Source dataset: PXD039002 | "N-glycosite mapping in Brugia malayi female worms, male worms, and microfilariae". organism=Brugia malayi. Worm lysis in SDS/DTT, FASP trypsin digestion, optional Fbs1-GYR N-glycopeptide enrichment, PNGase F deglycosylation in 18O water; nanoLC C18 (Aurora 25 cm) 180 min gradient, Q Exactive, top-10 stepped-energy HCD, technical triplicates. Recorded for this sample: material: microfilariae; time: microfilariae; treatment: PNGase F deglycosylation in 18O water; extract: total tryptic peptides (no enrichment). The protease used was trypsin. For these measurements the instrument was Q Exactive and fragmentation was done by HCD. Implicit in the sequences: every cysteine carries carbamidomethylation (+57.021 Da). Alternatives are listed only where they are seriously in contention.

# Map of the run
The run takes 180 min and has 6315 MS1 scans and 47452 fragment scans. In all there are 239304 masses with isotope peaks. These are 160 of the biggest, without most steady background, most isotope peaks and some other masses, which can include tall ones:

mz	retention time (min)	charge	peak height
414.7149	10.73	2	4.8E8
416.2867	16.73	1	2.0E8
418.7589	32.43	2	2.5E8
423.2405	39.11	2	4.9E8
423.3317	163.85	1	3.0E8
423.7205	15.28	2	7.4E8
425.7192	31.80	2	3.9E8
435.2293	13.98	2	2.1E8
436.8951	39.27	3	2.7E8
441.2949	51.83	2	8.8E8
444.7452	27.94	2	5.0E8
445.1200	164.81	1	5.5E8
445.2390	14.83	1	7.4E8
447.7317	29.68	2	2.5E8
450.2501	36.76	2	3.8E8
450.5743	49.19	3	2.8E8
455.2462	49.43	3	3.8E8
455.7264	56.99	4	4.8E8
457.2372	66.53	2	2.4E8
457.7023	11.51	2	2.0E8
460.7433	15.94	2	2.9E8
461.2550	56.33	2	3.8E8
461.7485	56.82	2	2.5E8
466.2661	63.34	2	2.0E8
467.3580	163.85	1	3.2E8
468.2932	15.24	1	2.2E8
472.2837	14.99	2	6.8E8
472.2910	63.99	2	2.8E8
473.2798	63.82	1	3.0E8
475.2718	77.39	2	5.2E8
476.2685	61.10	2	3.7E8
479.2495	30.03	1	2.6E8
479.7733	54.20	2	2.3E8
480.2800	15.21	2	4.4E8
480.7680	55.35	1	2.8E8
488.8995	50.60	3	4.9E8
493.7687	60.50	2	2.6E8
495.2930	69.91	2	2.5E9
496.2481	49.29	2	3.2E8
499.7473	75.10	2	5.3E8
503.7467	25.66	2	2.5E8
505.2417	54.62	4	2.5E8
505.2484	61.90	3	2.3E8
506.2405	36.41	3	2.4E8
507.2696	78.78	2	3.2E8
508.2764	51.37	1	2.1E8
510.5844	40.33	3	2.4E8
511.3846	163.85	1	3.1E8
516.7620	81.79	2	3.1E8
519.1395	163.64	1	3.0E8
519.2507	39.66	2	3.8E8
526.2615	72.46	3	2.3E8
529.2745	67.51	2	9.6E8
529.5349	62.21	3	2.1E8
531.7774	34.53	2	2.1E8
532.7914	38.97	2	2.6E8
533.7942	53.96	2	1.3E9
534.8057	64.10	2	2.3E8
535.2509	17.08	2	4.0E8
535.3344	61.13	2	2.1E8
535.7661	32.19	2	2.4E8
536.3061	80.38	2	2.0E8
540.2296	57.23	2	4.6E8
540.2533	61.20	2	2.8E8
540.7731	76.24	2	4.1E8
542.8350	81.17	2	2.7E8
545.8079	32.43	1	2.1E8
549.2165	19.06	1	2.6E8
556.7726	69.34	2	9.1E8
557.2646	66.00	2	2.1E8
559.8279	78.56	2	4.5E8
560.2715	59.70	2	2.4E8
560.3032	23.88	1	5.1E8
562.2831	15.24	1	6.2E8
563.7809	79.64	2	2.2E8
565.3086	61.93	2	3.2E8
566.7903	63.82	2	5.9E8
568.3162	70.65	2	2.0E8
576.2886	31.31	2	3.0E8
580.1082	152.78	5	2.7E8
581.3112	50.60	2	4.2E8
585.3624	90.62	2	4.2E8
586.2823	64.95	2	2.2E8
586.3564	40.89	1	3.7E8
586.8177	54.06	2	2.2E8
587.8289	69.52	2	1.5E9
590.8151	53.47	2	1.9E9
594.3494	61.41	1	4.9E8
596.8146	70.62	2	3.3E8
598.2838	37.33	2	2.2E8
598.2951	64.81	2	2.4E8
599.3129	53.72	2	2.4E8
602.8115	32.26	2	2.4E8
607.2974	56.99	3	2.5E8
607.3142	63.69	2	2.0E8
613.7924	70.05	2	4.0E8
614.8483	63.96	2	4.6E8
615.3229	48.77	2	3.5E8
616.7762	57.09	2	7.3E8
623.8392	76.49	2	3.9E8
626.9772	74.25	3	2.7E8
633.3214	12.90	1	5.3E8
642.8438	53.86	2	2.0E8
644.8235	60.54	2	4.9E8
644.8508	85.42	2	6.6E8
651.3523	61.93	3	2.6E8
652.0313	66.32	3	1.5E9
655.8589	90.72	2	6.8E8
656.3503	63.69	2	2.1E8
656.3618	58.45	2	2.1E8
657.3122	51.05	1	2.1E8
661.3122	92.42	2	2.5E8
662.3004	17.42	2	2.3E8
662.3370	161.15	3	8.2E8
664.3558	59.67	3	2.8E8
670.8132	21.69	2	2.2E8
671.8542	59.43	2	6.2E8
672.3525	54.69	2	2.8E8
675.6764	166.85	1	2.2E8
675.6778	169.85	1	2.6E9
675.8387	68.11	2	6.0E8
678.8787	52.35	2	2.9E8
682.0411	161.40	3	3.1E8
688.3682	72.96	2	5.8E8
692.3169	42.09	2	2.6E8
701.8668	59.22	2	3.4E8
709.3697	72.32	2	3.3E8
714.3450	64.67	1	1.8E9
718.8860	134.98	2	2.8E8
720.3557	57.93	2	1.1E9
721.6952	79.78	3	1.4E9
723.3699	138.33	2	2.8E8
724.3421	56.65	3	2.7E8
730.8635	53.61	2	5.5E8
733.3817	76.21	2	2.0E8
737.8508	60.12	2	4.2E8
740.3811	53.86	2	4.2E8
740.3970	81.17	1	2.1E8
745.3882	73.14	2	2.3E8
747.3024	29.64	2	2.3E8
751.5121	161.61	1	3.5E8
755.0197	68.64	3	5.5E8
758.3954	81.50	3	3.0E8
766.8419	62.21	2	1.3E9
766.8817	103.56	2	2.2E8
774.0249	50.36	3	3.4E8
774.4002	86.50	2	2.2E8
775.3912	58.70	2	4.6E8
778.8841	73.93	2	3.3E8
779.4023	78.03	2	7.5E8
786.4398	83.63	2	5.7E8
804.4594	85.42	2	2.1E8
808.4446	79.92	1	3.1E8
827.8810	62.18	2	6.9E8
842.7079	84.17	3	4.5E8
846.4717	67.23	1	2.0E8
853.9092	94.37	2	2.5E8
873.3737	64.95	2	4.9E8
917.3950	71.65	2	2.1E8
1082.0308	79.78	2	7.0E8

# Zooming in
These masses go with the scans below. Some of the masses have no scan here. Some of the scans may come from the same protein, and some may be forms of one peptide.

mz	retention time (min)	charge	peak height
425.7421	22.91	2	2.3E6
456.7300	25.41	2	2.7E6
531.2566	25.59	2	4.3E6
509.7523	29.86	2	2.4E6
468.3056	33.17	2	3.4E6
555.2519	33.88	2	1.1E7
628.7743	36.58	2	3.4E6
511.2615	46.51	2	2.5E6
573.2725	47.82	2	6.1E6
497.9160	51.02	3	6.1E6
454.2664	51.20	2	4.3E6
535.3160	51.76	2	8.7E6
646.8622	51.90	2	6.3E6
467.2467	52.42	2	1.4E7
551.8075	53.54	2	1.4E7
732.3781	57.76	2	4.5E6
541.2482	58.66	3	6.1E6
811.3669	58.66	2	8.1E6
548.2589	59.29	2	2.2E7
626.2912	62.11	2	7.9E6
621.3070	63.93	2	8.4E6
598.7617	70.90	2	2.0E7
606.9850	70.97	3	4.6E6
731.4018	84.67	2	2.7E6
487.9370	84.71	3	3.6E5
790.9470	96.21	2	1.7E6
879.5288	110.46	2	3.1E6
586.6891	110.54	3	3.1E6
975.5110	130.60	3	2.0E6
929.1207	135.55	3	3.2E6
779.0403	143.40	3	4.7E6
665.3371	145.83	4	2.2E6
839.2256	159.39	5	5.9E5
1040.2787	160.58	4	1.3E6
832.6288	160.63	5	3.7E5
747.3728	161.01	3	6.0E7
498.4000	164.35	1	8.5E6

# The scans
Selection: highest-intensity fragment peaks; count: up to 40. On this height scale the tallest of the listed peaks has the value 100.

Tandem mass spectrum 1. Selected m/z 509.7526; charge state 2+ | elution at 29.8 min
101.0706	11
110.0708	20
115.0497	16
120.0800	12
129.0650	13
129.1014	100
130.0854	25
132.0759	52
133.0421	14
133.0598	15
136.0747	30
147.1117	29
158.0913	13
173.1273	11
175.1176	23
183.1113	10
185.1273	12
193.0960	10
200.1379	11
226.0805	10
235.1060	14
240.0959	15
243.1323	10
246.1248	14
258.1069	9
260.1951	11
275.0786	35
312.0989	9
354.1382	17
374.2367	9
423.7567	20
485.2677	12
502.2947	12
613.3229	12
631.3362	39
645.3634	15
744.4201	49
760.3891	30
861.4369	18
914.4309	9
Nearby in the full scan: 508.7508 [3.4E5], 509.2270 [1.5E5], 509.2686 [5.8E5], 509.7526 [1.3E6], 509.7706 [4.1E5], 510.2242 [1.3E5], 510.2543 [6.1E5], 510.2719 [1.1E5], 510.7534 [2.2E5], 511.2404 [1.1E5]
Best match: NCLEQNIK 99%
What each peak is: 129.1014 y1-H2O+, 744.4201 y6+, 631.3362 y5+, 275.0786 b2+, 147.1117 y1+, 130.0854 y1-NH3+, 133.0421 C(cam) immonium, 485.2677 y4-NH3+, 502.2947 y4+, 613.3229 y5-H2O+, 260.1951 y2+, 101.0706 Q immonium, 374.2367 y3+

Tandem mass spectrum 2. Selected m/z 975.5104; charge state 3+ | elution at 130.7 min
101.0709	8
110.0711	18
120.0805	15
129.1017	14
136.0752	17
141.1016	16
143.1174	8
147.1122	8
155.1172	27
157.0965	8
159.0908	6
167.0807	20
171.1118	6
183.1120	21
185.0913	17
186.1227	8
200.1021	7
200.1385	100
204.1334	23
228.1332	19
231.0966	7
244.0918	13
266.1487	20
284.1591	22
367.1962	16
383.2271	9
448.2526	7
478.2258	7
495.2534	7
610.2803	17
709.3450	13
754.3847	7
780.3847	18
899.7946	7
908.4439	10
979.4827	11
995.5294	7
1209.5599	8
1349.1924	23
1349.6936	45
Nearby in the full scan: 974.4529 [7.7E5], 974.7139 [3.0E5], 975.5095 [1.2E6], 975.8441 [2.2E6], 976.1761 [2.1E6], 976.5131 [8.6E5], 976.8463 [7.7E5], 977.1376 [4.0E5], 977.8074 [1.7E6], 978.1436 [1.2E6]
Best match: NIPSVVFSHPPLGTVGLTEAQAVDQYGK 90%
What each peak is: 200.1385 a2+, 1349.6936 y26++ isotope, 1349.1924 y26++, 204.1334 y2+, 284.1591 int(PSV), 266.1487 int(PSV-H2O), 167.0807 int(PS-H2O), 228.1332 b2+, 780.3847 y7+, 110.0711 H immonium, 610.2803 y5+, 185.0913 int(PS), 136.0752 Y immonium, 367.1962 y3+, 120.0805 F immonium, 129.1017 y1-H2O+, 244.0918 int(DQ), 709.3450 y6+, 979.4827 y9+, 908.4439 y8+, 383.2271 int(PSVV), 143.1174 int(LG-CO), 157.0965 int(VG), 101.0709 Q immonium, 147.1122 y1+, 1209.5599 y11+, 186.1227 y2-H2O+, 231.0966 int(TE), 478.2258 y4-NH3+, 200.1021 int(AQ), 899.7946 y26+++, 495.2534 y4+, 171.1118 int(LG)

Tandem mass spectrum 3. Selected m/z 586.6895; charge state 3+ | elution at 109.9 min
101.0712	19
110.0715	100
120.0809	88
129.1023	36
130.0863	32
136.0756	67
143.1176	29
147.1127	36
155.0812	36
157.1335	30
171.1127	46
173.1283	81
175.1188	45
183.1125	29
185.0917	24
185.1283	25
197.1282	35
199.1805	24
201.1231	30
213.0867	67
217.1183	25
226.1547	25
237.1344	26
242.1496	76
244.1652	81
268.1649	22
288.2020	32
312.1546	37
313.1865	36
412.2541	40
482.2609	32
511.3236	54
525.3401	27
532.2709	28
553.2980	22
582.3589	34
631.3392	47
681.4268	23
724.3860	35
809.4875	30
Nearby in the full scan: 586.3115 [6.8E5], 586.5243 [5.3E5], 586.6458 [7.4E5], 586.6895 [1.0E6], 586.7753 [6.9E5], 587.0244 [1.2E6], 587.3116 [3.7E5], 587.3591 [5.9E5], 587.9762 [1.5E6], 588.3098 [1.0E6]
Best match: IGAIAVPDVIQVAPGLPK 99%
What each peak is: 244.1652 y2+, 242.1496 b3+, 511.3236 y5+, 171.1127 b2+, 412.2541 int(IQVA), 312.1546 int(VPD), 313.1865 int(GAIA), 129.1023 y1-H2O+, 147.1127 y1+, 582.3589 y6+, 130.0863 y1-NH3+, 809.4875 y8+, 143.1176 a2+, 525.3401 b6+, 226.1547 y2-H2O+, 681.4268 y7+, 268.1649 int(AVP), 553.2980 int(PDVIQ), 101.0712 Q immonium

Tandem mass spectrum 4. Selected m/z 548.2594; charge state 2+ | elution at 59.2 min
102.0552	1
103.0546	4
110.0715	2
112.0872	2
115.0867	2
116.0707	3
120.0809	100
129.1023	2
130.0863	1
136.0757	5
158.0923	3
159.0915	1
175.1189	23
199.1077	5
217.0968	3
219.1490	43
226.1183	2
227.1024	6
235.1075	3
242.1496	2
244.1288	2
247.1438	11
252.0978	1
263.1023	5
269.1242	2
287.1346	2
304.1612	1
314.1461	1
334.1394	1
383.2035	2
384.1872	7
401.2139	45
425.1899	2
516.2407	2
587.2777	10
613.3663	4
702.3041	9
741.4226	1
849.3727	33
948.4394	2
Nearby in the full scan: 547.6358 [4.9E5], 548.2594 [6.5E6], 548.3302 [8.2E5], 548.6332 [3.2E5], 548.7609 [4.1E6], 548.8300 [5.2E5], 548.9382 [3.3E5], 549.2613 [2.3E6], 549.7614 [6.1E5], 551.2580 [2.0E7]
Best match: FVFDADPER 99%
What each peak is: 120.0809 F immonium, 401.2139 y3+, 219.1490 a2+, 849.3727 y7+, 175.1189 y1+, 247.1438 b2+, 587.2777 y5+, 702.3041 y6+, 384.1872 y3-NH3+, 227.1024 int(PE), 263.1023 int(FD), 199.1077 int(PE-CO), 158.0923 y1-NH3+, 235.1075 int(FD-CO), 383.2035 y3-H2O+, 516.2407 y4+, 112.0872 R-NH3 immonium, 287.1346 y2-NH3+, 425.1899 y7++, 948.4394 y8+, 334.1394 int(FDA), 304.1612 y2+, 102.0552 E immonium

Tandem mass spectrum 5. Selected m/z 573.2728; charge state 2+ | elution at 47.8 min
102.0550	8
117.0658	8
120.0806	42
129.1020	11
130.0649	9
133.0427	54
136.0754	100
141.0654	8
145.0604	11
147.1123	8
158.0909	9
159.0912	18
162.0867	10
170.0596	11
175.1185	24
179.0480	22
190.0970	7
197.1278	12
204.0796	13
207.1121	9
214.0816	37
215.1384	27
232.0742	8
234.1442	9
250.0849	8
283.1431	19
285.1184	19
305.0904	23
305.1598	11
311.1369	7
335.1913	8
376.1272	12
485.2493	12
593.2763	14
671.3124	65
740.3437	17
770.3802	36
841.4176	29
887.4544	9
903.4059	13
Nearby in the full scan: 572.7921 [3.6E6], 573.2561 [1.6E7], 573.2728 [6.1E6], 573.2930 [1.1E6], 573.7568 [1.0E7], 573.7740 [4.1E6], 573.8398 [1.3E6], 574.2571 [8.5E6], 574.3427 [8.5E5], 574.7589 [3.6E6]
Best match: ELYFEETSK 99%
What each peak is: 136.0754 Y immonium, 120.0806 F immonium, 215.1384 a2+, 740.3437 y6+, 593.2763 y5+, 903.4059 y7+, 129.1020 y1-H2O+, 234.1442 y2+, 102.0550 a1+, 147.1123 y1+, 335.1913 y3+

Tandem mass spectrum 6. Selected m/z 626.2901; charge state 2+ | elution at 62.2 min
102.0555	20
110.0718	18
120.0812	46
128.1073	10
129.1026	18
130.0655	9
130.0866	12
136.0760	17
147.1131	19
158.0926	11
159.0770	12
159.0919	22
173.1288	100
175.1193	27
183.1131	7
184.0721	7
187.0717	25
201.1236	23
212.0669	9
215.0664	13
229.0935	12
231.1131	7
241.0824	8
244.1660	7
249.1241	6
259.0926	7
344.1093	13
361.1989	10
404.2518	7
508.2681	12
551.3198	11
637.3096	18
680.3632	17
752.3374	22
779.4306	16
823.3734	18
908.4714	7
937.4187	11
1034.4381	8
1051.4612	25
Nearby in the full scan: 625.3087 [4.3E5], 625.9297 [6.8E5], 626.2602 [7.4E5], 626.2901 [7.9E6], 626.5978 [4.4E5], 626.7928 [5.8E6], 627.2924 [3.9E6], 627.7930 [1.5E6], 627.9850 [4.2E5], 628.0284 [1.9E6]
Best match: SINNADEFWR 99%
What each peak is: 173.1288 a2+, 120.0812 F immonium, 175.1193 y1+, 187.0717 int(AD), 1051.4612 y8+, 201.1236 b2+, 752.3374 y5+, 159.0919 W immonium, 102.0555 E immonium, 637.3096 y4+, 823.3734 y6+, 508.2681 y3+, 229.0935 int(NN), 159.0770 int(AD-CO), 937.4187 y7+, 158.0926 y1-NH3+, 361.1989 y2+, 1034.4381 y8-NH3+, 183.1131 b2-H2O+

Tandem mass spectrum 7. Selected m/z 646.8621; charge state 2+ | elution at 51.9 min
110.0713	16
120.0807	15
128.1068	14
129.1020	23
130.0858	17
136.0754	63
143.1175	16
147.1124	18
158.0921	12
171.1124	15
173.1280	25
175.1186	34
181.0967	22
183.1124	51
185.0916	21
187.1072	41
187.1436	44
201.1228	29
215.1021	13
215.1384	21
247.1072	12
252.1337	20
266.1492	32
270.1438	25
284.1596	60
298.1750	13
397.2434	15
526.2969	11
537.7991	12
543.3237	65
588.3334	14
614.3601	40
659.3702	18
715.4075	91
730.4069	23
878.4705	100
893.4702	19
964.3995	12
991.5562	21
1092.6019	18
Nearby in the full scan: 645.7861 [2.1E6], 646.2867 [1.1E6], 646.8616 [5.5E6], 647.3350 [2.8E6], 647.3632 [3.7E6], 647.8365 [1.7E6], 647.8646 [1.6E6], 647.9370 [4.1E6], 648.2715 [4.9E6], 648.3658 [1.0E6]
Best match: VTTLYTAPTAVR 99%
What each peak is: 878.4705 y8+, 715.4075 y7+, 543.3237 y5+, 136.0754 Y immonium, 284.1596 b3-H2O+, 183.1124 b2-H2O+, 187.1436 int(TL-CO), 614.3601 y6+, 175.1186 y1+, 201.1228 b2+, 173.1280 a2+, 270.1438 int(TAP), 215.1384 int(TL), 991.5562 y9+, 252.1337 int(TAP-H2O), 1092.6019 y10+, 143.1175 int(AV-CO), 171.1124 int(AV), 397.2434 b4-H2O+, 158.0921 y1-NH3+, 537.7991 y10-H2O++, 526.2969 y5-NH3+

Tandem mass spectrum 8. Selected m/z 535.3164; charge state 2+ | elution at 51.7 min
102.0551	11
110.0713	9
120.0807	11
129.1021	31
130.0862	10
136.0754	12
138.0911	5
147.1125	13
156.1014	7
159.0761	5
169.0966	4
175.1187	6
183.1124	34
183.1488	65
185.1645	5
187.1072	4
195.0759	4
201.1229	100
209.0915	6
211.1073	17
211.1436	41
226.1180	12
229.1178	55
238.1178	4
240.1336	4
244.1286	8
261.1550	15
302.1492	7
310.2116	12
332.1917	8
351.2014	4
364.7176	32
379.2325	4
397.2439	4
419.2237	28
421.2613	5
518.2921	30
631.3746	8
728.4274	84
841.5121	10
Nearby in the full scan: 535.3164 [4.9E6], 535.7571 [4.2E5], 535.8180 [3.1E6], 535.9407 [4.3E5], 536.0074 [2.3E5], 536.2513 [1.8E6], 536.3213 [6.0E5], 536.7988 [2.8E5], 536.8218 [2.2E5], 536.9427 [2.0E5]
Best match: EVIPIVSANK 99%
What each peak is: 201.1229 a2+, 728.4274 y7+, 183.1488 int(IP-CO), 229.1178 b2+, 211.1436 int(IP), 364.7176 y7++, 129.1021 y1-H2O+, 518.2921 y5+, 419.2237 y4+, 211.1073 b2-H2O+, 261.1550 y2+, 147.1125 y1+, 310.2116 int(VIP), 102.0551 a1+, 130.0862 y1-NH3+, 841.5121 y8+, 332.1917 y3+, 631.3746 y6+, 244.1286 y2-NH3+, 159.0761 int(SA), 421.2613 y8++, 397.2439 int(PIVS), 169.0966 int(VS-H2O), 187.1072 int(VS)

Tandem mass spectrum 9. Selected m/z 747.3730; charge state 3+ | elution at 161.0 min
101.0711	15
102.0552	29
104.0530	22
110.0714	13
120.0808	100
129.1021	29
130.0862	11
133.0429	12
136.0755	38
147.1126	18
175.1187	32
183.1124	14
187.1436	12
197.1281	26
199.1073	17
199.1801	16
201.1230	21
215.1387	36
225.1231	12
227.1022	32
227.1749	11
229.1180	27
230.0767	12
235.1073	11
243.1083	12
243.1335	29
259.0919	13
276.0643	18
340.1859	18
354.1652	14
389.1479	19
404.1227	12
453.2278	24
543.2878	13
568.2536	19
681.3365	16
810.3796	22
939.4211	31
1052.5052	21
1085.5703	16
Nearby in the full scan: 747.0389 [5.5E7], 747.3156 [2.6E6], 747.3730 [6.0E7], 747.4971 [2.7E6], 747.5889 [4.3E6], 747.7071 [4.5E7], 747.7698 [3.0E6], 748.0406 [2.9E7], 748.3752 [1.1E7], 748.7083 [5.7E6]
Best match: unassigned

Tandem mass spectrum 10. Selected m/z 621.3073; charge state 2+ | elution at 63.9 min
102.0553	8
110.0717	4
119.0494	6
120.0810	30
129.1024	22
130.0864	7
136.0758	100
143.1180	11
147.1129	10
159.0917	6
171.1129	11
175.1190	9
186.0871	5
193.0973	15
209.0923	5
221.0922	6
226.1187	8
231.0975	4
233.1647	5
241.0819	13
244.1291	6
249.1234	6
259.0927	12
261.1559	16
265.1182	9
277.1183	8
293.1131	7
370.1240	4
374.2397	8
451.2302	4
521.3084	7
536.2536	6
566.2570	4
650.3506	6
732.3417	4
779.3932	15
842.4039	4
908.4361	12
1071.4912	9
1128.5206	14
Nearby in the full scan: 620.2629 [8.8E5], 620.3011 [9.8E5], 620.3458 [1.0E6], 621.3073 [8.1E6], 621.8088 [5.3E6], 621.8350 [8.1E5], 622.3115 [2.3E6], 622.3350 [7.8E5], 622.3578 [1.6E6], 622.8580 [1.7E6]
Best match: LGYEEEFLNK 99%
What each peak is: 136.0758 Y immonium, 120.0810 F immonium, 129.1024 y1-H2O+, 261.1559 y2+, 779.3932 y6+, 193.0973 int(GY-CO), 1128.5206 y9+, 241.0819 int(EE-H2O), 259.0927 int(EE), 908.4361 y7+, 171.1129 b2+, 143.1180 a2+, 147.1129 y1+, 265.1182 int(YE-CO), 1071.4912 y8+, 277.1183 int(EF), 102.0553 E immonium, 374.2397 y3+, 293.1131 int(YE), 521.3084 y4+, 130.0864 y1-NH3+, 244.1291 y2-NH3+, 650.3506 y5+, 249.1234 int(EF-CO), 536.2536 y8++, 221.0922 int(GY), 231.0975 int(EE-CO)

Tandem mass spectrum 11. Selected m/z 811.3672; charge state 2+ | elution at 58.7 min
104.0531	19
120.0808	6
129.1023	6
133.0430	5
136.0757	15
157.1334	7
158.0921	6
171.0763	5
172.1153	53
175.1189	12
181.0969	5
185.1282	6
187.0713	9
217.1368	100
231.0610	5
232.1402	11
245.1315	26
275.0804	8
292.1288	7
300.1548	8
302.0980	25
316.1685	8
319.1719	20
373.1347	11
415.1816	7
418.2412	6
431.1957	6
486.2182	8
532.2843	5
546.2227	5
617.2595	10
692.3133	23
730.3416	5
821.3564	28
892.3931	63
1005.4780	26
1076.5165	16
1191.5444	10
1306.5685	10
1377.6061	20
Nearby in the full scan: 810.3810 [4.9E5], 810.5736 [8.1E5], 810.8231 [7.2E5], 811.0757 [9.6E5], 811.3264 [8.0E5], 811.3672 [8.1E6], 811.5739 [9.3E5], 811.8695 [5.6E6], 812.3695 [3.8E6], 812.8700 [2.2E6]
Best match: MIADDALAECNVSGR 99%
What each peak is: 217.1368 a2+, 892.3931 y8+, 821.3564 y7+, 1005.4780 y9+, 245.1315 b2+, 302.0980 int(ADD), 692.3133 y6+, 319.1719 y3+, 1377.6061 y13+, 104.0531 M immonium, 1076.5165 y10+, 175.1189 y1+, 232.1402 y2+, 373.1347 int(ADDA), 617.2595 b6+, 1306.5685 y12+, 1191.5444 y11+, 187.0713 int(AD), 300.1548 int(IAD), 316.1685 b3+, 275.0804 int(CN), 157.1334 int(IA-CO), 415.1816 int(IADD), 185.1282 int(IA), 431.1957 b4+, 158.0921 y1-NH3+, 418.2412 y4+, 546.2227 b5+, 231.0610 int(DD), 133.0430 C(cam) immonium, 532.2843 y5+, 730.3416 b7+

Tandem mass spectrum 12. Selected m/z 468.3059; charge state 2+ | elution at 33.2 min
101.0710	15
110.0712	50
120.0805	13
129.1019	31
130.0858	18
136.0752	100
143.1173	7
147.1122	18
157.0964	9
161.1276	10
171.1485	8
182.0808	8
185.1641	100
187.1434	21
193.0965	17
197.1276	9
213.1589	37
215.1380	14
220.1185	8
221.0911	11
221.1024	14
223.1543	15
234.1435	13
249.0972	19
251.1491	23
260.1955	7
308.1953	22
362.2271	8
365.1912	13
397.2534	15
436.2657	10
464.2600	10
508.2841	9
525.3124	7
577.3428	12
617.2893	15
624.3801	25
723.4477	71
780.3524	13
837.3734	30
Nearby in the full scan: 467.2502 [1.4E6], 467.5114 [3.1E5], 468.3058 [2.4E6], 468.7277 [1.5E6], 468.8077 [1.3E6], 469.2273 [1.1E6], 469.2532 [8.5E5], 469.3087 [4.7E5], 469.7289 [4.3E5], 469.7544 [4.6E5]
Best match: VIVVQHLK 99%
What each peak is: 185.1641 a2+, 723.4477 y6+, 110.0712 H immonium, 213.1589 b2+, 129.1019 y1-H2O+, 624.3801 y5+, 251.1491 int(HL), 147.1122 y1+, 130.0858 y1-NH3+, 223.1543 int(HL-CO), 397.2534 y3+, 101.0710 Q immonium, 365.1912 int(VQH), 464.2600 int(VVQH), 508.2841 y4-NH3+, 362.2271 y6++, 525.3124 y4+, 260.1955 y2+

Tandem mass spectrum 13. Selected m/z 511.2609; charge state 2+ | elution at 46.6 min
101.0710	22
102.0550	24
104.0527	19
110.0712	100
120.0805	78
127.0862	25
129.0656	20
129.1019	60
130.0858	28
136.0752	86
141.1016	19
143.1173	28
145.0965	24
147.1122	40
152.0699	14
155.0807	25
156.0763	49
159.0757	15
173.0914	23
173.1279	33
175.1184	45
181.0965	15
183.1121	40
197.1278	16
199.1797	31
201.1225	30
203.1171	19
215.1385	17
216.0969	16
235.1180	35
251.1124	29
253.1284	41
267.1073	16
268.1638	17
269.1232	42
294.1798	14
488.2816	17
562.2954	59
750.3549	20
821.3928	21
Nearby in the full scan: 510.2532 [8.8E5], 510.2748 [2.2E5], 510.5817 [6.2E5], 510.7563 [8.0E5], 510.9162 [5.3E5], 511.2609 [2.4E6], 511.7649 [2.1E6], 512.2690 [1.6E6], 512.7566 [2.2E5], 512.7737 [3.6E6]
Best match: LSAGMPGNFK 99%
What each peak is: 120.0805 F immonium, 129.1019 y1-H2O+, 562.2954 y5+, 269.1232 int(PGN), 183.1121 b2-H2O+, 147.1122 y1+, 173.1279 a2+, 201.1225 b2+, 130.0858 y1-NH3+, 821.3928 y8+, 750.3549 y7+, 104.0527 M immonium, 216.0969 int(SAG), 294.1798 y2+

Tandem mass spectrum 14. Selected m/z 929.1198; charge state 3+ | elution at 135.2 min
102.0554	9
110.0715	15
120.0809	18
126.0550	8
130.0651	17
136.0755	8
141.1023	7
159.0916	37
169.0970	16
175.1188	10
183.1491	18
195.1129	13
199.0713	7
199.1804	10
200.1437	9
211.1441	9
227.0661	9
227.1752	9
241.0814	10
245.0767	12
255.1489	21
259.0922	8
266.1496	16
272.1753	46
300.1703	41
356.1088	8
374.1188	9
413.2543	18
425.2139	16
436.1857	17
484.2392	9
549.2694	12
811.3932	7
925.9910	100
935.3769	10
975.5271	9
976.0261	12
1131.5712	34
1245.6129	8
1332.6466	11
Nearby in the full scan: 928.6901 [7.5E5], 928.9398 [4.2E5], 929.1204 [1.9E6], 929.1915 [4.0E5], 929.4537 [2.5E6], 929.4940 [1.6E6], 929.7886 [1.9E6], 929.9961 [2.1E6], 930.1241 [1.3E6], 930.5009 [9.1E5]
Best match: EDEEWFVPPAPILSGAHVTGIDSYR 90%
What each peak is: 925.9910 y18++, 159.0916 W immonium, 183.1491 int(PI-CO), 120.0809 F immonium, 266.1496 int(PPA), 425.2139 y3+, 169.0970 int(PA), 110.0715 H immonium, 195.1129 int(PP), 976.0261 y19++ isotope, 245.0767 b2+, 241.0814 int(EE-H2O), 935.3769 b7+, 199.1804 int(IL-CO), 175.1188 y1+, 227.0661 b2-H2O+, 102.0554 a1+, 211.1441 int(PI), 374.1188 b3+, 227.1752 int(IL), 975.5271 y19++, 356.1088 b3-H2O+, 136.0755 Y immonium, 259.0922 int(EE), 141.1023 int(PA-CO), 811.3932 y7+
Another precursor seems to contribute: WLLLSNPSLADVICEK, 2+, precursor 929.49. Ions: 300.1703 b2+, 413.2543 b3+, 436.1857 y3+, 549.2694 y4+, 1131.5712 y10+, 1245.6129 y11+, 1332.6466 y12+

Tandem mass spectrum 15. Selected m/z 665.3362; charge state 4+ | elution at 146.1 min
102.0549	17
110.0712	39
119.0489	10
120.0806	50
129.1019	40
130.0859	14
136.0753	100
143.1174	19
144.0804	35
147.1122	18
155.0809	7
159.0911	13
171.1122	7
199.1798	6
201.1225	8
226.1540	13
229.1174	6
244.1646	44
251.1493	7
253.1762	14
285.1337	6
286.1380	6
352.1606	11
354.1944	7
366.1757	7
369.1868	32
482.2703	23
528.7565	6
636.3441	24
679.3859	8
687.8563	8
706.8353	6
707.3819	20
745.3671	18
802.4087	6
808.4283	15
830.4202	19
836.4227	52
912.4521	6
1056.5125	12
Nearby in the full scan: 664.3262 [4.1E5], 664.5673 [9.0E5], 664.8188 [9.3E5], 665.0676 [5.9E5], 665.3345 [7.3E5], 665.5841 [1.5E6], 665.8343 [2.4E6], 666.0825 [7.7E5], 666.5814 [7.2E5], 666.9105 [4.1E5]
Best match: RPDIPGAEYGIDSDGFFHLDVLPK 99%
What each peak is: 136.0753 Y immonium, 836.4227 b8+, 120.0806 F immonium, 244.1646 y2+, 129.1019 y1-H2O+, 110.0712 H immonium, 369.1868 b3+, 636.3441 b6+, 482.2703 b4+, 707.3819 b7+, 143.1174 int(GI-CO), 830.4202 y15++, 745.3671 y13++, 147.1122 y1+, 102.0549 E immonium, 808.4283 a8+, 130.0859 y1-NH3+, 226.1540 y2-H2O+, 1056.5125 b10+, 352.1606 b3-NH3+, 687.8563 y12++, 201.1225 int(DI-CO), 679.3859 a7+, 366.1757 int(HLD), 251.1493 int(HL), 155.0809 int(PG), 171.1122 int(GI), 354.1944 b7++, 229.1174 int(DI), 286.1380 int(GID), 285.1337 int(FH), 528.7565 b10++

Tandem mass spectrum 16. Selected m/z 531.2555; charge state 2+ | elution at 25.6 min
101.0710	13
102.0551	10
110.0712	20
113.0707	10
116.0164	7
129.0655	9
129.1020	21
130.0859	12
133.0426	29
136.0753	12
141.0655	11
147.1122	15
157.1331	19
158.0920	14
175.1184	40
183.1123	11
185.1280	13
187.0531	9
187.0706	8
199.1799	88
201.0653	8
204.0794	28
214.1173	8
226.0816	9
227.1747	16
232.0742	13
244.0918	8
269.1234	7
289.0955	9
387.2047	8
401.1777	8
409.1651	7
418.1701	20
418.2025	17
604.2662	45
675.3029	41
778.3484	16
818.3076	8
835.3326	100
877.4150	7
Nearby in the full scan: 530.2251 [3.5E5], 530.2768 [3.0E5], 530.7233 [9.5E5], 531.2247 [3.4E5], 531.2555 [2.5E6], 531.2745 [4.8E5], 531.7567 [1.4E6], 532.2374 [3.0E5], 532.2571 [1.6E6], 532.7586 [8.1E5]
Best match: LICAGENER 99%
What each peak is: 835.3326 y7+, 199.1799 a2+, 604.2662 y5+, 675.3029 y6+, 175.1184 y1+, 133.0426 C(cam) immonium, 204.0794 int(CA-CO), 418.1701 y7++, 418.2025 y3+, 227.1747 b2+, 158.0920 y1-NH3+, 232.0742 int(CA), 101.0710 int(AG-CO), 102.0551 E immonium, 129.0655 int(AG), 289.0955 int(CAG), 226.0816 int(EN-H2O), 387.2047 b3+, 244.0918 int(EN), 401.1777 y3-NH3+, 187.0706 int(GE), 818.3076 y7-NH3+, 409.1651 y7-H2O++

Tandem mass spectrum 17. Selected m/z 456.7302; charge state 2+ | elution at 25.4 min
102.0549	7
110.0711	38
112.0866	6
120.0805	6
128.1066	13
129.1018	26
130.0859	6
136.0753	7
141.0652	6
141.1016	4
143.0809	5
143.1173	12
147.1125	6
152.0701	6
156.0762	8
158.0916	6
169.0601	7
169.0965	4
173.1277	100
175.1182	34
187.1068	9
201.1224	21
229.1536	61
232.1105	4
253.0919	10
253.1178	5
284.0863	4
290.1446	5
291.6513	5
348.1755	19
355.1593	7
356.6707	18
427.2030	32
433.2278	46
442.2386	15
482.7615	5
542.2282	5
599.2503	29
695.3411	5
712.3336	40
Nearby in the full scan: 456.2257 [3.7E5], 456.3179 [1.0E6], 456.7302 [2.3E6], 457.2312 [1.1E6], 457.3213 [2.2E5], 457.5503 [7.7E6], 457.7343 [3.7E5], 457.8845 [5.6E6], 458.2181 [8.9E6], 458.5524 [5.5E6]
Best match: SILGDHDR 99%
What each peak is: 173.1277 a2+, 712.3336 y6+, 110.0711 H immonium, 175.1182 y1+, 427.2030 y3+, 599.2503 y5+, 201.1224 b2+, 356.6707 y6++, 253.0919 int(DH), 158.0916 y1-NH3+, 112.0866 R-NH3 immonium, 542.2282 y4+, 290.1446 y2+

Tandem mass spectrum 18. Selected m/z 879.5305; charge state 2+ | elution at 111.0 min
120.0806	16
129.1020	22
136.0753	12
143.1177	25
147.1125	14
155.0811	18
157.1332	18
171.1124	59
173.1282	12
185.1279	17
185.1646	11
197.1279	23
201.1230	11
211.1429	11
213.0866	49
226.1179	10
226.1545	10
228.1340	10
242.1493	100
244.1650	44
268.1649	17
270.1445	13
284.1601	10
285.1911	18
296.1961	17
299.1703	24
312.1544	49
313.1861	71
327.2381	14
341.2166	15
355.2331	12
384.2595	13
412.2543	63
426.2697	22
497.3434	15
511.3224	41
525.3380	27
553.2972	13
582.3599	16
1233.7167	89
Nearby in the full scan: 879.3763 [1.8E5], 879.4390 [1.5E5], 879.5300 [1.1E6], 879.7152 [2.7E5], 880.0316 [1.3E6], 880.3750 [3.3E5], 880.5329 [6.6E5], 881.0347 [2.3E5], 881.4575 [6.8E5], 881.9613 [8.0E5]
Same neutral mass as scan 3, at another charge. The peaks in common include that scan's b2+, b3+, b6+, y1+, y2+, y5+ and y6+.
Best match: IGAIAVPDVIQVAPGLPK 99%
What each peak is: 242.1493 b3+, 1233.7167 y12+, 313.1861 int(GAIA), 412.2543 int(IQVA), 171.1124 b2+, 312.1544 int(VPD), 213.0866 int(PD), 244.1650 y2+, 511.3224 y5+, 525.3380 b6+, 143.1177 a2+, 299.1703 int(QVA), 197.1279 int(VP), 426.2697 b5+, 129.1020 y1-H2O+, 157.1332 int(AI-CO), 155.0811 int(PG), 268.1649 int(AVP), 185.1279 int(AI), 582.3599 y6+, 341.2166 int(VIQ), 497.3434 a6+, 147.1125 y1+, 327.2381 a4+, 553.2972 int(PDVIQ), 355.2331 b4+, 211.1429 int(LP), 226.1545 y2-H2O+, 228.1340 int(QV), 226.1179 int(APG)

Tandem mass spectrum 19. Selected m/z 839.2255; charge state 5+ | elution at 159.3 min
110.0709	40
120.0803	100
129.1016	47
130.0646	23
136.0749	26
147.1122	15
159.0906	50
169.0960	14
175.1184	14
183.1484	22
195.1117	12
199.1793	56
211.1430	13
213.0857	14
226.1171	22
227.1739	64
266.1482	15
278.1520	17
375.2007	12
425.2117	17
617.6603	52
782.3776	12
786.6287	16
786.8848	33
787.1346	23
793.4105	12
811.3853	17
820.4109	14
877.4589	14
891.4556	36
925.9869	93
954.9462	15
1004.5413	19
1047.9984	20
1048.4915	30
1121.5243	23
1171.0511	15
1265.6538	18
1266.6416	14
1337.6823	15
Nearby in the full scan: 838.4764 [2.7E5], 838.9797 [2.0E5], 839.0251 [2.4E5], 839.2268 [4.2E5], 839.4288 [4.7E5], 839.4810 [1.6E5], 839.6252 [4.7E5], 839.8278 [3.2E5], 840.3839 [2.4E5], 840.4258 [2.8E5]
Best match: IKFEFPQMSAVKEDEEWFVPPAPILSGAHVTGIDSYR as its M+1 isotope 90%
What each peak is: 120.0803 F immonium, 925.9869 y18++, 227.1739 int(IL), 199.1793 int(IL-CO), 617.6603 y18+++, 159.0906 W immonium, 110.0709 H immonium, 1048.4915 b17++ isotope, 136.0749 Y immonium, 1121.5243 b18++, 183.1484 int(PI-CO), 226.1171 int(PQ), 1047.9984 b17++, 425.2117 y3+, 811.3853 y7+, 1171.0511 b19++, 954.9462 b16++, 266.1482 int(PPA), 169.0960 int(PA), 820.4109 y16-NH3++, 877.4589 y17++, 175.1184 y1+, 211.1430 int(PI), 793.4105 y15++, 195.1117 int(PP)

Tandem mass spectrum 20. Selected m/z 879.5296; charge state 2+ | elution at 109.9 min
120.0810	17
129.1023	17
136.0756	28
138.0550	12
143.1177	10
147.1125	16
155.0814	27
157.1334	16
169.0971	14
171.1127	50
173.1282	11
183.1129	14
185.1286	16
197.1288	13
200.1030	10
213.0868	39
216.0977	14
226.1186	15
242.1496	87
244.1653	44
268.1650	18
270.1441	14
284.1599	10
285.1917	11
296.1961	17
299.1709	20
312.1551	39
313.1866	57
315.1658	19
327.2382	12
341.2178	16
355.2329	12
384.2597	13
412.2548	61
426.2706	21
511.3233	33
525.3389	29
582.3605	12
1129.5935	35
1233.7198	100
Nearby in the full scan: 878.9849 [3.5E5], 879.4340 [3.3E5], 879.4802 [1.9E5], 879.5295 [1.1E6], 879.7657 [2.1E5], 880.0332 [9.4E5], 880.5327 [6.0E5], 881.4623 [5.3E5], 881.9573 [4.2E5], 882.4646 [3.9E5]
Same precursor as scan 18. Recurring here: scan 18's b4+, b5+, b6+, y1+, y2+, y5+, y6+ and y12+.
Best match: IGAIAVPDVIQVAPGLPK 99%
What each peak is: 1233.7198 y12+, 242.1496 b3+, 412.2548 int(IQVA), 313.1866 int(GAIA), 171.1127 b2+, 244.1653 y2+, 213.0868 int(PD), 312.1551 int(VPD), 511.3233 y5+, 525.3389 b6+, 155.0814 int(PG), 426.2706 b5+, 299.1709 int(QVA), 268.1650 int(AVP), 129.1023 y1-H2O+, 185.1286 int(AI), 341.2178 int(VIQ), 157.1334 int(AI-CO), 147.1125 y1+, 226.1186 int(APG), 169.0971 int(AP), 197.1288 int(VP), 327.2382 a4+, 582.3605 y6+, 355.2329 b4+, 143.1177 a2+

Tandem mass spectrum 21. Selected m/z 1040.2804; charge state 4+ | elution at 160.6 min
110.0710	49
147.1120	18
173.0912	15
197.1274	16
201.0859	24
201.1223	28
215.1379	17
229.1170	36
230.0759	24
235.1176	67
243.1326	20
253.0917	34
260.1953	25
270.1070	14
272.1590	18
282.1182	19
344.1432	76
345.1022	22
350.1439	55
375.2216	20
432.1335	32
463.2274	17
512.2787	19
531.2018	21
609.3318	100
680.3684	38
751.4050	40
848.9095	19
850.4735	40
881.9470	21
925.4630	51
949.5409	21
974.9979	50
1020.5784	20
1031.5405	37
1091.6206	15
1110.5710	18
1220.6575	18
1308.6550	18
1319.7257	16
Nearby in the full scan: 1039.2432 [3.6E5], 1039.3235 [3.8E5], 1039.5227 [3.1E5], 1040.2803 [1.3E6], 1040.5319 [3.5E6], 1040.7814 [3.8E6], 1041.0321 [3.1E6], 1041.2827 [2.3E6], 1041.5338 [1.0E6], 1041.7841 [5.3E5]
Best match: IDDLMNVSGHLLSTAEIESALVSDNDVVEAAVVAAPHDIK 99%
What each peak is: 609.3318 y5+, 344.1432 b3+, 235.1176 int(PH), 350.1439 int(PHD), 925.4630 y18++, 974.9979 y19++, 110.0710 H immonium, 850.4735 y8+, 751.4050 y7+, 680.3684 y6+, 1031.5405 y20++, 229.1170 b2+, 253.0917 int(HD), 432.1335 int(SDND), 201.1223 a2+, 260.1953 y2+, 201.0859 int(AE), 230.0759 int(DN), 345.1022 int(DND), 949.5409 y9+, 881.9470 y17++, 375.2216 y3+, 1020.5784 y10+, 243.1326 int(EI), 512.2787 y4+, 282.1182 int(SGH), 848.9095 b16++, 1220.6575 y12+, 1308.6550 b12+, 1110.5710 y22++, 272.1590 int(SAL), 147.1120 y1+, 463.2274 int(PHDI), 215.1379 int(EI-CO), 1319.7257 y13+, 1091.6206 y11+, 173.0912 int(TA)

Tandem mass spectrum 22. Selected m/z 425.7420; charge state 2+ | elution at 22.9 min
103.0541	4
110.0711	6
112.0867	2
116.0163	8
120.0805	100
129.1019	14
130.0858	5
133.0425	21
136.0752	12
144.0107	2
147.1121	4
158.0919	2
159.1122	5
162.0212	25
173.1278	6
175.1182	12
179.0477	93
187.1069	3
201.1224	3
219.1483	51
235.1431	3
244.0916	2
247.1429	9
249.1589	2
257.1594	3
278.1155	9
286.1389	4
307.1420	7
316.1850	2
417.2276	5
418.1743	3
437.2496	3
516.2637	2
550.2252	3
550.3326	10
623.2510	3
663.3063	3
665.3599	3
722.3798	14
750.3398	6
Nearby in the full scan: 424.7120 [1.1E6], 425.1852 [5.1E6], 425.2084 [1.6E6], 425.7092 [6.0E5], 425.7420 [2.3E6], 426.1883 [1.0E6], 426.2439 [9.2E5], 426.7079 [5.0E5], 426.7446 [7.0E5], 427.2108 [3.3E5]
Best match: KGDIYVR 90%
What each peak is: 722.3798 y6+, 136.0752 Y immonium, 175.1182 y1+, 550.3326 y4+, 417.2276 prec-NH3++, 257.1594 y2-NH3+, 437.2496 y3+, 665.3599 y5+, 158.0919 y1-NH3+, 112.0867 R-NH3 immonium

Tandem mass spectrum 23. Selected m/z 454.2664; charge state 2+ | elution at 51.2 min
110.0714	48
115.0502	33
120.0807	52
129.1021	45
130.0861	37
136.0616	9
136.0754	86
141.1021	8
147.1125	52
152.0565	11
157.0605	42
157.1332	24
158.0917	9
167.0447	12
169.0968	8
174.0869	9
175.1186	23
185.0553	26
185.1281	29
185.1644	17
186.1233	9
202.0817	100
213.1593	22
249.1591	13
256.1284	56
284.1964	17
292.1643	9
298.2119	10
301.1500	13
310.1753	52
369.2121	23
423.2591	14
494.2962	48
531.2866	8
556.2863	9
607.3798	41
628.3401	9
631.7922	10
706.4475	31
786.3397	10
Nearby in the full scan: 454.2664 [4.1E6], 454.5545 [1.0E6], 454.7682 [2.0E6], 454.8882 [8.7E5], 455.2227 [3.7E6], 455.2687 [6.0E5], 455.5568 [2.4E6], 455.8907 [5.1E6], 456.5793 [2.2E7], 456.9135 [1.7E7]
Best match: SNVLALYK 99%
What each peak is: 202.0817 b2+, 136.0754 Y immonium, 310.1753 y2+, 147.1125 y1+, 494.2962 y4+, 129.1021 y1-H2O+, 607.3798 y5+, 130.0861 y1-NH3+, 706.4475 y6+, 185.1281 int(LA), 185.0553 b2-NH3+, 157.1332 int(LA-CO), 213.1593 int(VL), 284.1964 int(VLA), 185.1644 int(VL-CO), 423.2591 y3+, 301.1500 b3+, 298.2119 int(LAL), 292.1643 y2-H2O+, 174.0869 a2+

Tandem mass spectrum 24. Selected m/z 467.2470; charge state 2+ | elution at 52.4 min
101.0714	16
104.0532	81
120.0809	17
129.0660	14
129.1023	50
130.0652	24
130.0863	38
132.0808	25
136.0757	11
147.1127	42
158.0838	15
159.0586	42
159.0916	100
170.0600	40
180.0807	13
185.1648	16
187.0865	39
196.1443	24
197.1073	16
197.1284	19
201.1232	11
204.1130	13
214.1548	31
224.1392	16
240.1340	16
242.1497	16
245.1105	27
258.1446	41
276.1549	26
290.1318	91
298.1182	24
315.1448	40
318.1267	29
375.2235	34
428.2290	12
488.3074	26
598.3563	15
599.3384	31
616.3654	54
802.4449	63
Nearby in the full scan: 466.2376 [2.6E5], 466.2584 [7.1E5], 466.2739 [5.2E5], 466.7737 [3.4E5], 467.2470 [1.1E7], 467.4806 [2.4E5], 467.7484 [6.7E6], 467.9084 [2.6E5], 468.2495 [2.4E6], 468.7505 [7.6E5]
Best match: MWQIVEK 99%
What each peak is: 159.0916 W immonium, 290.1318 a2+, 104.0532 M immonium, 802.4449 y6+, 616.3654 y5+, 129.1023 y1-H2O+, 147.1127 y1+, 258.1446 y2-H2O+, 315.1448 int(WQ), 130.0863 y1-NH3+, 375.2235 y3+, 599.3384 y5-NH3+, 214.1548 int(QI-CO), 318.1267 b2+, 276.1549 y2+, 488.3074 y4+, 242.1497 int(QI), 101.0714 Q immonium, 598.3563 y5-H2O+, 428.2290 int(WQI)

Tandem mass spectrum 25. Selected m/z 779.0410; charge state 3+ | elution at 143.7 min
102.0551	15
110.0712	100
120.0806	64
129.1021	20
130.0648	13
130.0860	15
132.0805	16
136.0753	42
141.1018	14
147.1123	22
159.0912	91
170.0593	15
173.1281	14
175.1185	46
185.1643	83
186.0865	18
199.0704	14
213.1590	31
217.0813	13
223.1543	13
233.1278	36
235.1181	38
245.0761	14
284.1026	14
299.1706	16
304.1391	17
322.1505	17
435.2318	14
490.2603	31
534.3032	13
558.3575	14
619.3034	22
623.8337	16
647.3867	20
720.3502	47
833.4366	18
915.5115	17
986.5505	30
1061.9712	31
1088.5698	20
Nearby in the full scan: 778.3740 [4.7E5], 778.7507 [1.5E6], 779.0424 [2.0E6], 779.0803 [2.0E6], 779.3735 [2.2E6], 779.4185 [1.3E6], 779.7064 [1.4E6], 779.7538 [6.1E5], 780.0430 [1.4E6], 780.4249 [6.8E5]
Best match: VLWNFDHTLSECLTESIDR 90%
What each peak is: 110.0712 H immonium, 159.0912 W immonium, 185.1643 a2+, 120.0806 F immonium, 720.3502 y6+, 175.1185 y1+, 490.2603 y4+, 1061.9712 y17++, 213.1590 b2+, 619.3034 y5+, 833.4366 y7+, 102.0551 E immonium, 199.0704 int(SE-H2O), 217.0813 int(SE)
Another precursor seems to contribute: VISPHIPTENPYADEIANLLK, 3+, precursor 778.75. Ions: 147.1123 y1+, 534.3032 b5+, 558.3575 y5+, 647.3867 b6+, 915.5115 y8+, 986.5505 y9+, 1088.5698 b10+

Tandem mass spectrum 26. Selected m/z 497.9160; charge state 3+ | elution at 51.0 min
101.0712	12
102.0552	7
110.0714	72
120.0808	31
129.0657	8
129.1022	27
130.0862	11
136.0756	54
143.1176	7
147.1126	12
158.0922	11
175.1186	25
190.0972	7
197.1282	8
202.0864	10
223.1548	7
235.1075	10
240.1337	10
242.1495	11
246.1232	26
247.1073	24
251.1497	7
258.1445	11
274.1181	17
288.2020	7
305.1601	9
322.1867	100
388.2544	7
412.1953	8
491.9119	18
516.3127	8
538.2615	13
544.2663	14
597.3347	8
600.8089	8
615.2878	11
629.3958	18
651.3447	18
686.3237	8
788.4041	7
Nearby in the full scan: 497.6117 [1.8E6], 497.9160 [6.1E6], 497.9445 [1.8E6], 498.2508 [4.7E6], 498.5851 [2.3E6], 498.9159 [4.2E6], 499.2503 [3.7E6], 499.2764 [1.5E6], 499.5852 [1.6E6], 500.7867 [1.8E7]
Best match: QYINNAHLTDFR 99%
What each peak is: 322.1867 y2+, 110.0714 H immonium, 136.0756 Y immonium, 120.0808 F immonium, 175.1186 y1+, 651.3447 y5+, 491.9119 prec-H2O+++, 274.1181 b2-H2O+, 544.2663 y9++, 538.2615 y4+, 101.0712 a1+, 158.0922 y1-NH3+, 615.2878 b5-H2O+, 305.1601 y2-NH3+, 686.3237 b6-H2O+, 600.8089 y10++, 412.1953 b7-H2O++, 251.1497 int(HL), 788.4041 y6+, 223.1548 int(HL-CO)

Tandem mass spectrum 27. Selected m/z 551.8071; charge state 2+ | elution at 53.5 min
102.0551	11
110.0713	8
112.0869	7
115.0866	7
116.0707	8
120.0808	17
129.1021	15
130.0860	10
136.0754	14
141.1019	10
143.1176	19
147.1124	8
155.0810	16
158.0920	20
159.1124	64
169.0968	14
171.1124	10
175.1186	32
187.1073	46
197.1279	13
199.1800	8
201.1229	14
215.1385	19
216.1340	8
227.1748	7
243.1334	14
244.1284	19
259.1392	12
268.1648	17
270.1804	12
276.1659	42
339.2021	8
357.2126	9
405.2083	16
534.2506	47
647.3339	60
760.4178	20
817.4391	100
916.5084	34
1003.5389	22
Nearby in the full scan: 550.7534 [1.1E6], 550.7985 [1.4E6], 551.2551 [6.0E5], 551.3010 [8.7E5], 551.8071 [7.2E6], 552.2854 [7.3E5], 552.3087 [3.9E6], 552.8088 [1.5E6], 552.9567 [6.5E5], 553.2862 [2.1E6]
Best match: VSVGLIEETR 99%
What each peak is: 817.4391 y7+, 159.1124 a2+, 647.3339 y5+, 534.2506 y4+, 187.1073 b2+, 276.1659 y2+, 916.5084 y8+, 175.1186 y1+, 1003.5389 y9+, 760.4178 y6+, 158.0920 y1-NH3+, 143.1176 int(GL-CO), 244.1284 int(SVG), 215.1385 int(IE-CO), 268.1648 b3-H2O+, 405.2083 y3+, 243.1334 int(IE), 169.0968 b2-H2O+, 259.1392 y2-NH3+, 270.1804 int(VGL), 102.0551 E immonium, 171.1124 int(GL), 357.2126 int(SVGL), 199.1800 int(LI-CO), 227.1748 int(LI), 112.0869 R-NH3 immonium

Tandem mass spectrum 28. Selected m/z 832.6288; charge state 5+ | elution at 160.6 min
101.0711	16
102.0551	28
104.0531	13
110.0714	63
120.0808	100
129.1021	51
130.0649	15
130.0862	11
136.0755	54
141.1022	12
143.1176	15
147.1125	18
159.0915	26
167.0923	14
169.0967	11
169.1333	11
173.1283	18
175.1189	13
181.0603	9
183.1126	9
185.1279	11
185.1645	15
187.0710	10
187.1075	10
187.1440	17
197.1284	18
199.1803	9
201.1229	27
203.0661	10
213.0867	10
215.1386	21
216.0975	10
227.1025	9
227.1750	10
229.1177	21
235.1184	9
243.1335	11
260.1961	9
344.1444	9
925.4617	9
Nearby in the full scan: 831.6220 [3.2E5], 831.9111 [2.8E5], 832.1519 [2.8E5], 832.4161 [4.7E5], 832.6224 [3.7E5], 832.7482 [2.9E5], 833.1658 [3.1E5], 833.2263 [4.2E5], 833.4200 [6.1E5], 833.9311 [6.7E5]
Best match: IDDLMNVSGHLLSTAEIESALVSDNDVVEAAVVAAPHDIK as its M+1 isotope 55%
What each peak is: 110.0714 H immonium, 129.1021 y1-H2O+, 102.0551 E immonium, 201.1229 a2+, 229.1177 b2+, 147.1125 y1+, 104.0531 M immonium, 130.0862 y1-NH3+, 260.1961 y2+, 344.1444 b3+, 925.4617 y18++

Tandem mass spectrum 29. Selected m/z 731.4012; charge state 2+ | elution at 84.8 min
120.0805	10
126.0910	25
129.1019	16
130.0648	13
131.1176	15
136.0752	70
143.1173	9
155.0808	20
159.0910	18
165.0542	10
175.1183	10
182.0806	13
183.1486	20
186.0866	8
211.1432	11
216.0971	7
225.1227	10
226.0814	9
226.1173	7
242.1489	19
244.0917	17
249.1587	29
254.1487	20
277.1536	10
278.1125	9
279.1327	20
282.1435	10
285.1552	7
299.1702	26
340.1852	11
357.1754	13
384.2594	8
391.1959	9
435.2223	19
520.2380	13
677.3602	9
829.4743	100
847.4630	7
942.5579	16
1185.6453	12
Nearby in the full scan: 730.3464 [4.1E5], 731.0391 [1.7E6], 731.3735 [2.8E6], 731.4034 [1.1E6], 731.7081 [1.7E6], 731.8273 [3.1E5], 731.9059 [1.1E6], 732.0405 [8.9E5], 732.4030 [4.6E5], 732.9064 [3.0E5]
Best match: LYNELPIELTTR 90%
What each peak is: 829.4743 y7+, 136.0752 Y immonium, 249.1587 a2+, 942.5579 y8+, 520.2380 b4+, 357.1754 int(NEL), 1185.6453 y10+, 340.1852 int(ELP), 175.1183 y1+, 277.1536 b2+, 391.1959 b3+

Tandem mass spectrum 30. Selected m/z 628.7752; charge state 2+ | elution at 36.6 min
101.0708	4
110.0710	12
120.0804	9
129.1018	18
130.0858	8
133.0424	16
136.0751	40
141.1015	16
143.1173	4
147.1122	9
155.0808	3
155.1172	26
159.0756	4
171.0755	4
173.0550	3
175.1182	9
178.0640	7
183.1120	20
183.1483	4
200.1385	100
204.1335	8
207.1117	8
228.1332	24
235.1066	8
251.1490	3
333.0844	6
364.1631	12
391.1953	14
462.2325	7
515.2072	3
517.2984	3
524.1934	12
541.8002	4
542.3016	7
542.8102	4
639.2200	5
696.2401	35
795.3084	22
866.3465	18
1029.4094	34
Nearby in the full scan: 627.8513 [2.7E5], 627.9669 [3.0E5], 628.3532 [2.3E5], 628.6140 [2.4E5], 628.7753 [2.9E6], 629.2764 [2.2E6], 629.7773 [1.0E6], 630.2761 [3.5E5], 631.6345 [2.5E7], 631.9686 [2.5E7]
Best match: NIYAVGDCCGK 99%
What each peak is: 200.1385 a2+, 136.0751 Y immonium, 696.2401 y6+, 1029.4094 y9+, 228.1332 b2+, 795.3084 y7+, 129.1018 y1-H2O+, 866.3465 y8+, 133.0424 C(cam) immonium, 391.1953 b3+, 364.1631 y3+, 524.1934 y4+, 147.1122 y1+, 207.1117 int(YA-CO), 235.1066 int(YA), 204.1335 y2+, 130.0858 y1-NH3+, 462.2325 b4+, 333.0844 int(GDC), 639.2200 y5+, 173.0550 int(GD), 515.2072 y9++

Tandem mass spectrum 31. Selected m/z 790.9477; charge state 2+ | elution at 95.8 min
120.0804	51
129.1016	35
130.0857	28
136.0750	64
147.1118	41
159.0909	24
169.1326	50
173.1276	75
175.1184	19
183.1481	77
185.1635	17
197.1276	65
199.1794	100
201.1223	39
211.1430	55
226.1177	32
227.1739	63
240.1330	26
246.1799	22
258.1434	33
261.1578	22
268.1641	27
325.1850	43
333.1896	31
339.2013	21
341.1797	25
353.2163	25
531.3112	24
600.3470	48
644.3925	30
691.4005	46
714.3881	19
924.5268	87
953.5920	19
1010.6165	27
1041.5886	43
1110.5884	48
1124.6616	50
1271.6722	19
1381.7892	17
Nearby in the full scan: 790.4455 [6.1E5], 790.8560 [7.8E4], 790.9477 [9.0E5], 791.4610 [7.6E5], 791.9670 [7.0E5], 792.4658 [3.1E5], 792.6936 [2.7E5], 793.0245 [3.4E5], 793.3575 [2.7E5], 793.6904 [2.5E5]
Best match: LLGSVGEPINPVAWK as its M+1 isotope 99%
What each peak is: 199.1794 a2+, 924.5268 y8+, 227.1739 b2+, 600.3470 y5+, 1110.5884 y10+, 325.1850 int(PIN), 147.1118 y1+, 129.1016 y1-H2O+, 258.1434 int(LGS), 333.1896 y2+, 130.0857 y1-NH3+, 268.1641 int(PVA), 240.1330 int(LGS-H2O), 353.2163 b4-H2O+, 159.0909 W immonium, 714.3881 y6+

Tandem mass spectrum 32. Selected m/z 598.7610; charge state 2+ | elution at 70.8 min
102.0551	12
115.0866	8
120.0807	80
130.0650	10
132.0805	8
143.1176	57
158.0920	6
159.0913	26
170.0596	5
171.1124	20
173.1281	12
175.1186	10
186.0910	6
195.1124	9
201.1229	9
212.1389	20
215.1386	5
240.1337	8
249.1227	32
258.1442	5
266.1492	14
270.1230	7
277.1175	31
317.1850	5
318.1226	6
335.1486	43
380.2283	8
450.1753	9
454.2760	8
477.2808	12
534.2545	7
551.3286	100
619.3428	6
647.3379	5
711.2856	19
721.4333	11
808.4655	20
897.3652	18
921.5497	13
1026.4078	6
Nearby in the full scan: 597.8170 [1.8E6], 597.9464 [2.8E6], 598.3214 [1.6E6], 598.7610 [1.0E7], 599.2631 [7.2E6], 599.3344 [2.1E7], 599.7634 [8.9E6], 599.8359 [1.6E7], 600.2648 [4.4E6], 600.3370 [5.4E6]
Best match: GLEWNFDCR 99%
What each peak is: 120.0807 F immonium, 143.1176 a2+, 335.1486 y2+, 159.0913 W immonium, 171.1124 b2+, 711.2856 y5+, 897.3652 y6+, 102.0551 E immonium, 175.1186 y1+, 450.1753 y3+, 318.1226 y2-NH3+, 158.0920 y1-NH3+, 1026.4078 y7+

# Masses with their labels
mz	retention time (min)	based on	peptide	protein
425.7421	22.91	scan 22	KGDIYVR	Bma-acs-19
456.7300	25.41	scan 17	SILGDHDR	Bma-acs-19
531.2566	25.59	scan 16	LICAGENER	Bma-gsr-1
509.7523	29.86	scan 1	NCLEQNIK	Bma-acs-19
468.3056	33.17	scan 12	VIVVQHLK	Bma-acs-19
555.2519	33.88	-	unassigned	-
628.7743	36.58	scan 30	NIYAVGDCCGK	Bma-gsr-1
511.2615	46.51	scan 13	LSAGMPGNFK	Bm2602 (A0A1I9GDE1)
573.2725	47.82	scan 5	ELYFEETSK	Bma-acs-19
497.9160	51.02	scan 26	QYINNAHLTDFR	bma-coq-3
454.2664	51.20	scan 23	SNVLALYK	bma-coq-3
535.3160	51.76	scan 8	EVIPIVSANK	bma-coq-3
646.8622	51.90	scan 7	VTTLYTAPTAVR	Bma-acs-19
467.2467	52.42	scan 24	MWQIVEK	Bma-acs-19
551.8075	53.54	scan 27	VSVGLIEETR	Bma-gsr-1
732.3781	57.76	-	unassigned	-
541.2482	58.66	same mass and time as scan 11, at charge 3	MIADDALAECNVSGR	Bma-acs-19
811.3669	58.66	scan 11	MIADDALAECNVSGR	Bma-acs-19
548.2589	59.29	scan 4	FVFDADPER	Bma-acs-19
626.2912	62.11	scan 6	SINNADEFWR	Bma-acs-19
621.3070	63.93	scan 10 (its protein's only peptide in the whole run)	LGYEEEFLNK	Bm7328 (A0A0H5S7E8) (rests on one peptide)
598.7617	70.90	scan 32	GLEWNFDCR	Bma-acs-19
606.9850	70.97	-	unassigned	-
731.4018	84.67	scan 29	LYNELPIELTTR	Bm2602 (A0A1I9GDE1)
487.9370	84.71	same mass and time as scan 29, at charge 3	LYNELPIELTTR	Bm2602 (A0A1I9GDE1)
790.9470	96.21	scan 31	LLGSVGEPINPVAWK as its M+1 isotope	Bma-acs-19
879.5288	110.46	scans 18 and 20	IGAIAVPDVIQVAPGLPK	Bma-acs-19
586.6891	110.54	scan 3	IGAIAVPDVIQVAPGLPK	Bma-acs-19
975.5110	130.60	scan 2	NIPSVVFSHPPLGTVGLTEAQAVDQYGK	Bma-gsr-1
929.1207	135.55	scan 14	EDEEWFVPPAPILSGAHVTGIDSYR	Bma-acs-19
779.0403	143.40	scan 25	VLWNFDHTLSECLTESIDR	Bma-gsr-1
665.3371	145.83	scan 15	RPDIPGAEYGIDSDGFFHLDVLPK	Bma-gsr-1
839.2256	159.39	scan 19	IKFEFPQMSAVKEDEEWFVPPAPILSGAHVTGIDSYR as its M+1 isotope	Bma-acs-19
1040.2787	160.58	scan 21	IDDLMNVSGHLLSTAEIESALVSDNDVVEAAVVAAPHDIK	Bma-acs-19
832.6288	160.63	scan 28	IDDLMNVSGHLLSTAEIESALVSDNDVVEAAVVAAPHDIK as its M+1 isotope (uncertain)	Bma-acs-19, if the peptide is right
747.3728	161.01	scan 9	unassigned	-
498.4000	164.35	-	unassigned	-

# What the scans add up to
- Scans 1, 3, 4, 5, 6, 7, 11, 12, 14, 17, 18, 19, 20, 21, 22, 24, 31 and 32: 16 peptides of Acetyl-coenzyme A synthetase (Bma-acs-19, A0A1P6BVP6). These scans cover residues 6-42, 48-57, 62-70, 72-87, 99-106, 220-234, 239-246, 324-332, 376-382, 385-396, 416-430, 510-517, 550-589 and 621-638 of its 686 residues. Scan 28 may belong here too.
- Scans 2, 15, 16, 25, 27 and 30: 6 peptides of Glutathione reductase (Bma-gsr-1, A0A0K0J7H1). These scans cover residues 84-93, 200-223, 257-275, 352-362, 393-420 and 448-456 of its 510 residues.
- Scans 8, 23 and 26: 3 peptides of BMA-COQ-3 (bma-coq-3, A0A0H5SAA1). These scans cover residues 11-20, 25-32 and 62-73 of its 124 residues.
- Scans 13 and 29: 2 peptides of Bm2602 (Bm2602, A0A1I9GDE1). These scans cover residues 319-330 and 588-597 of its 1144 residues.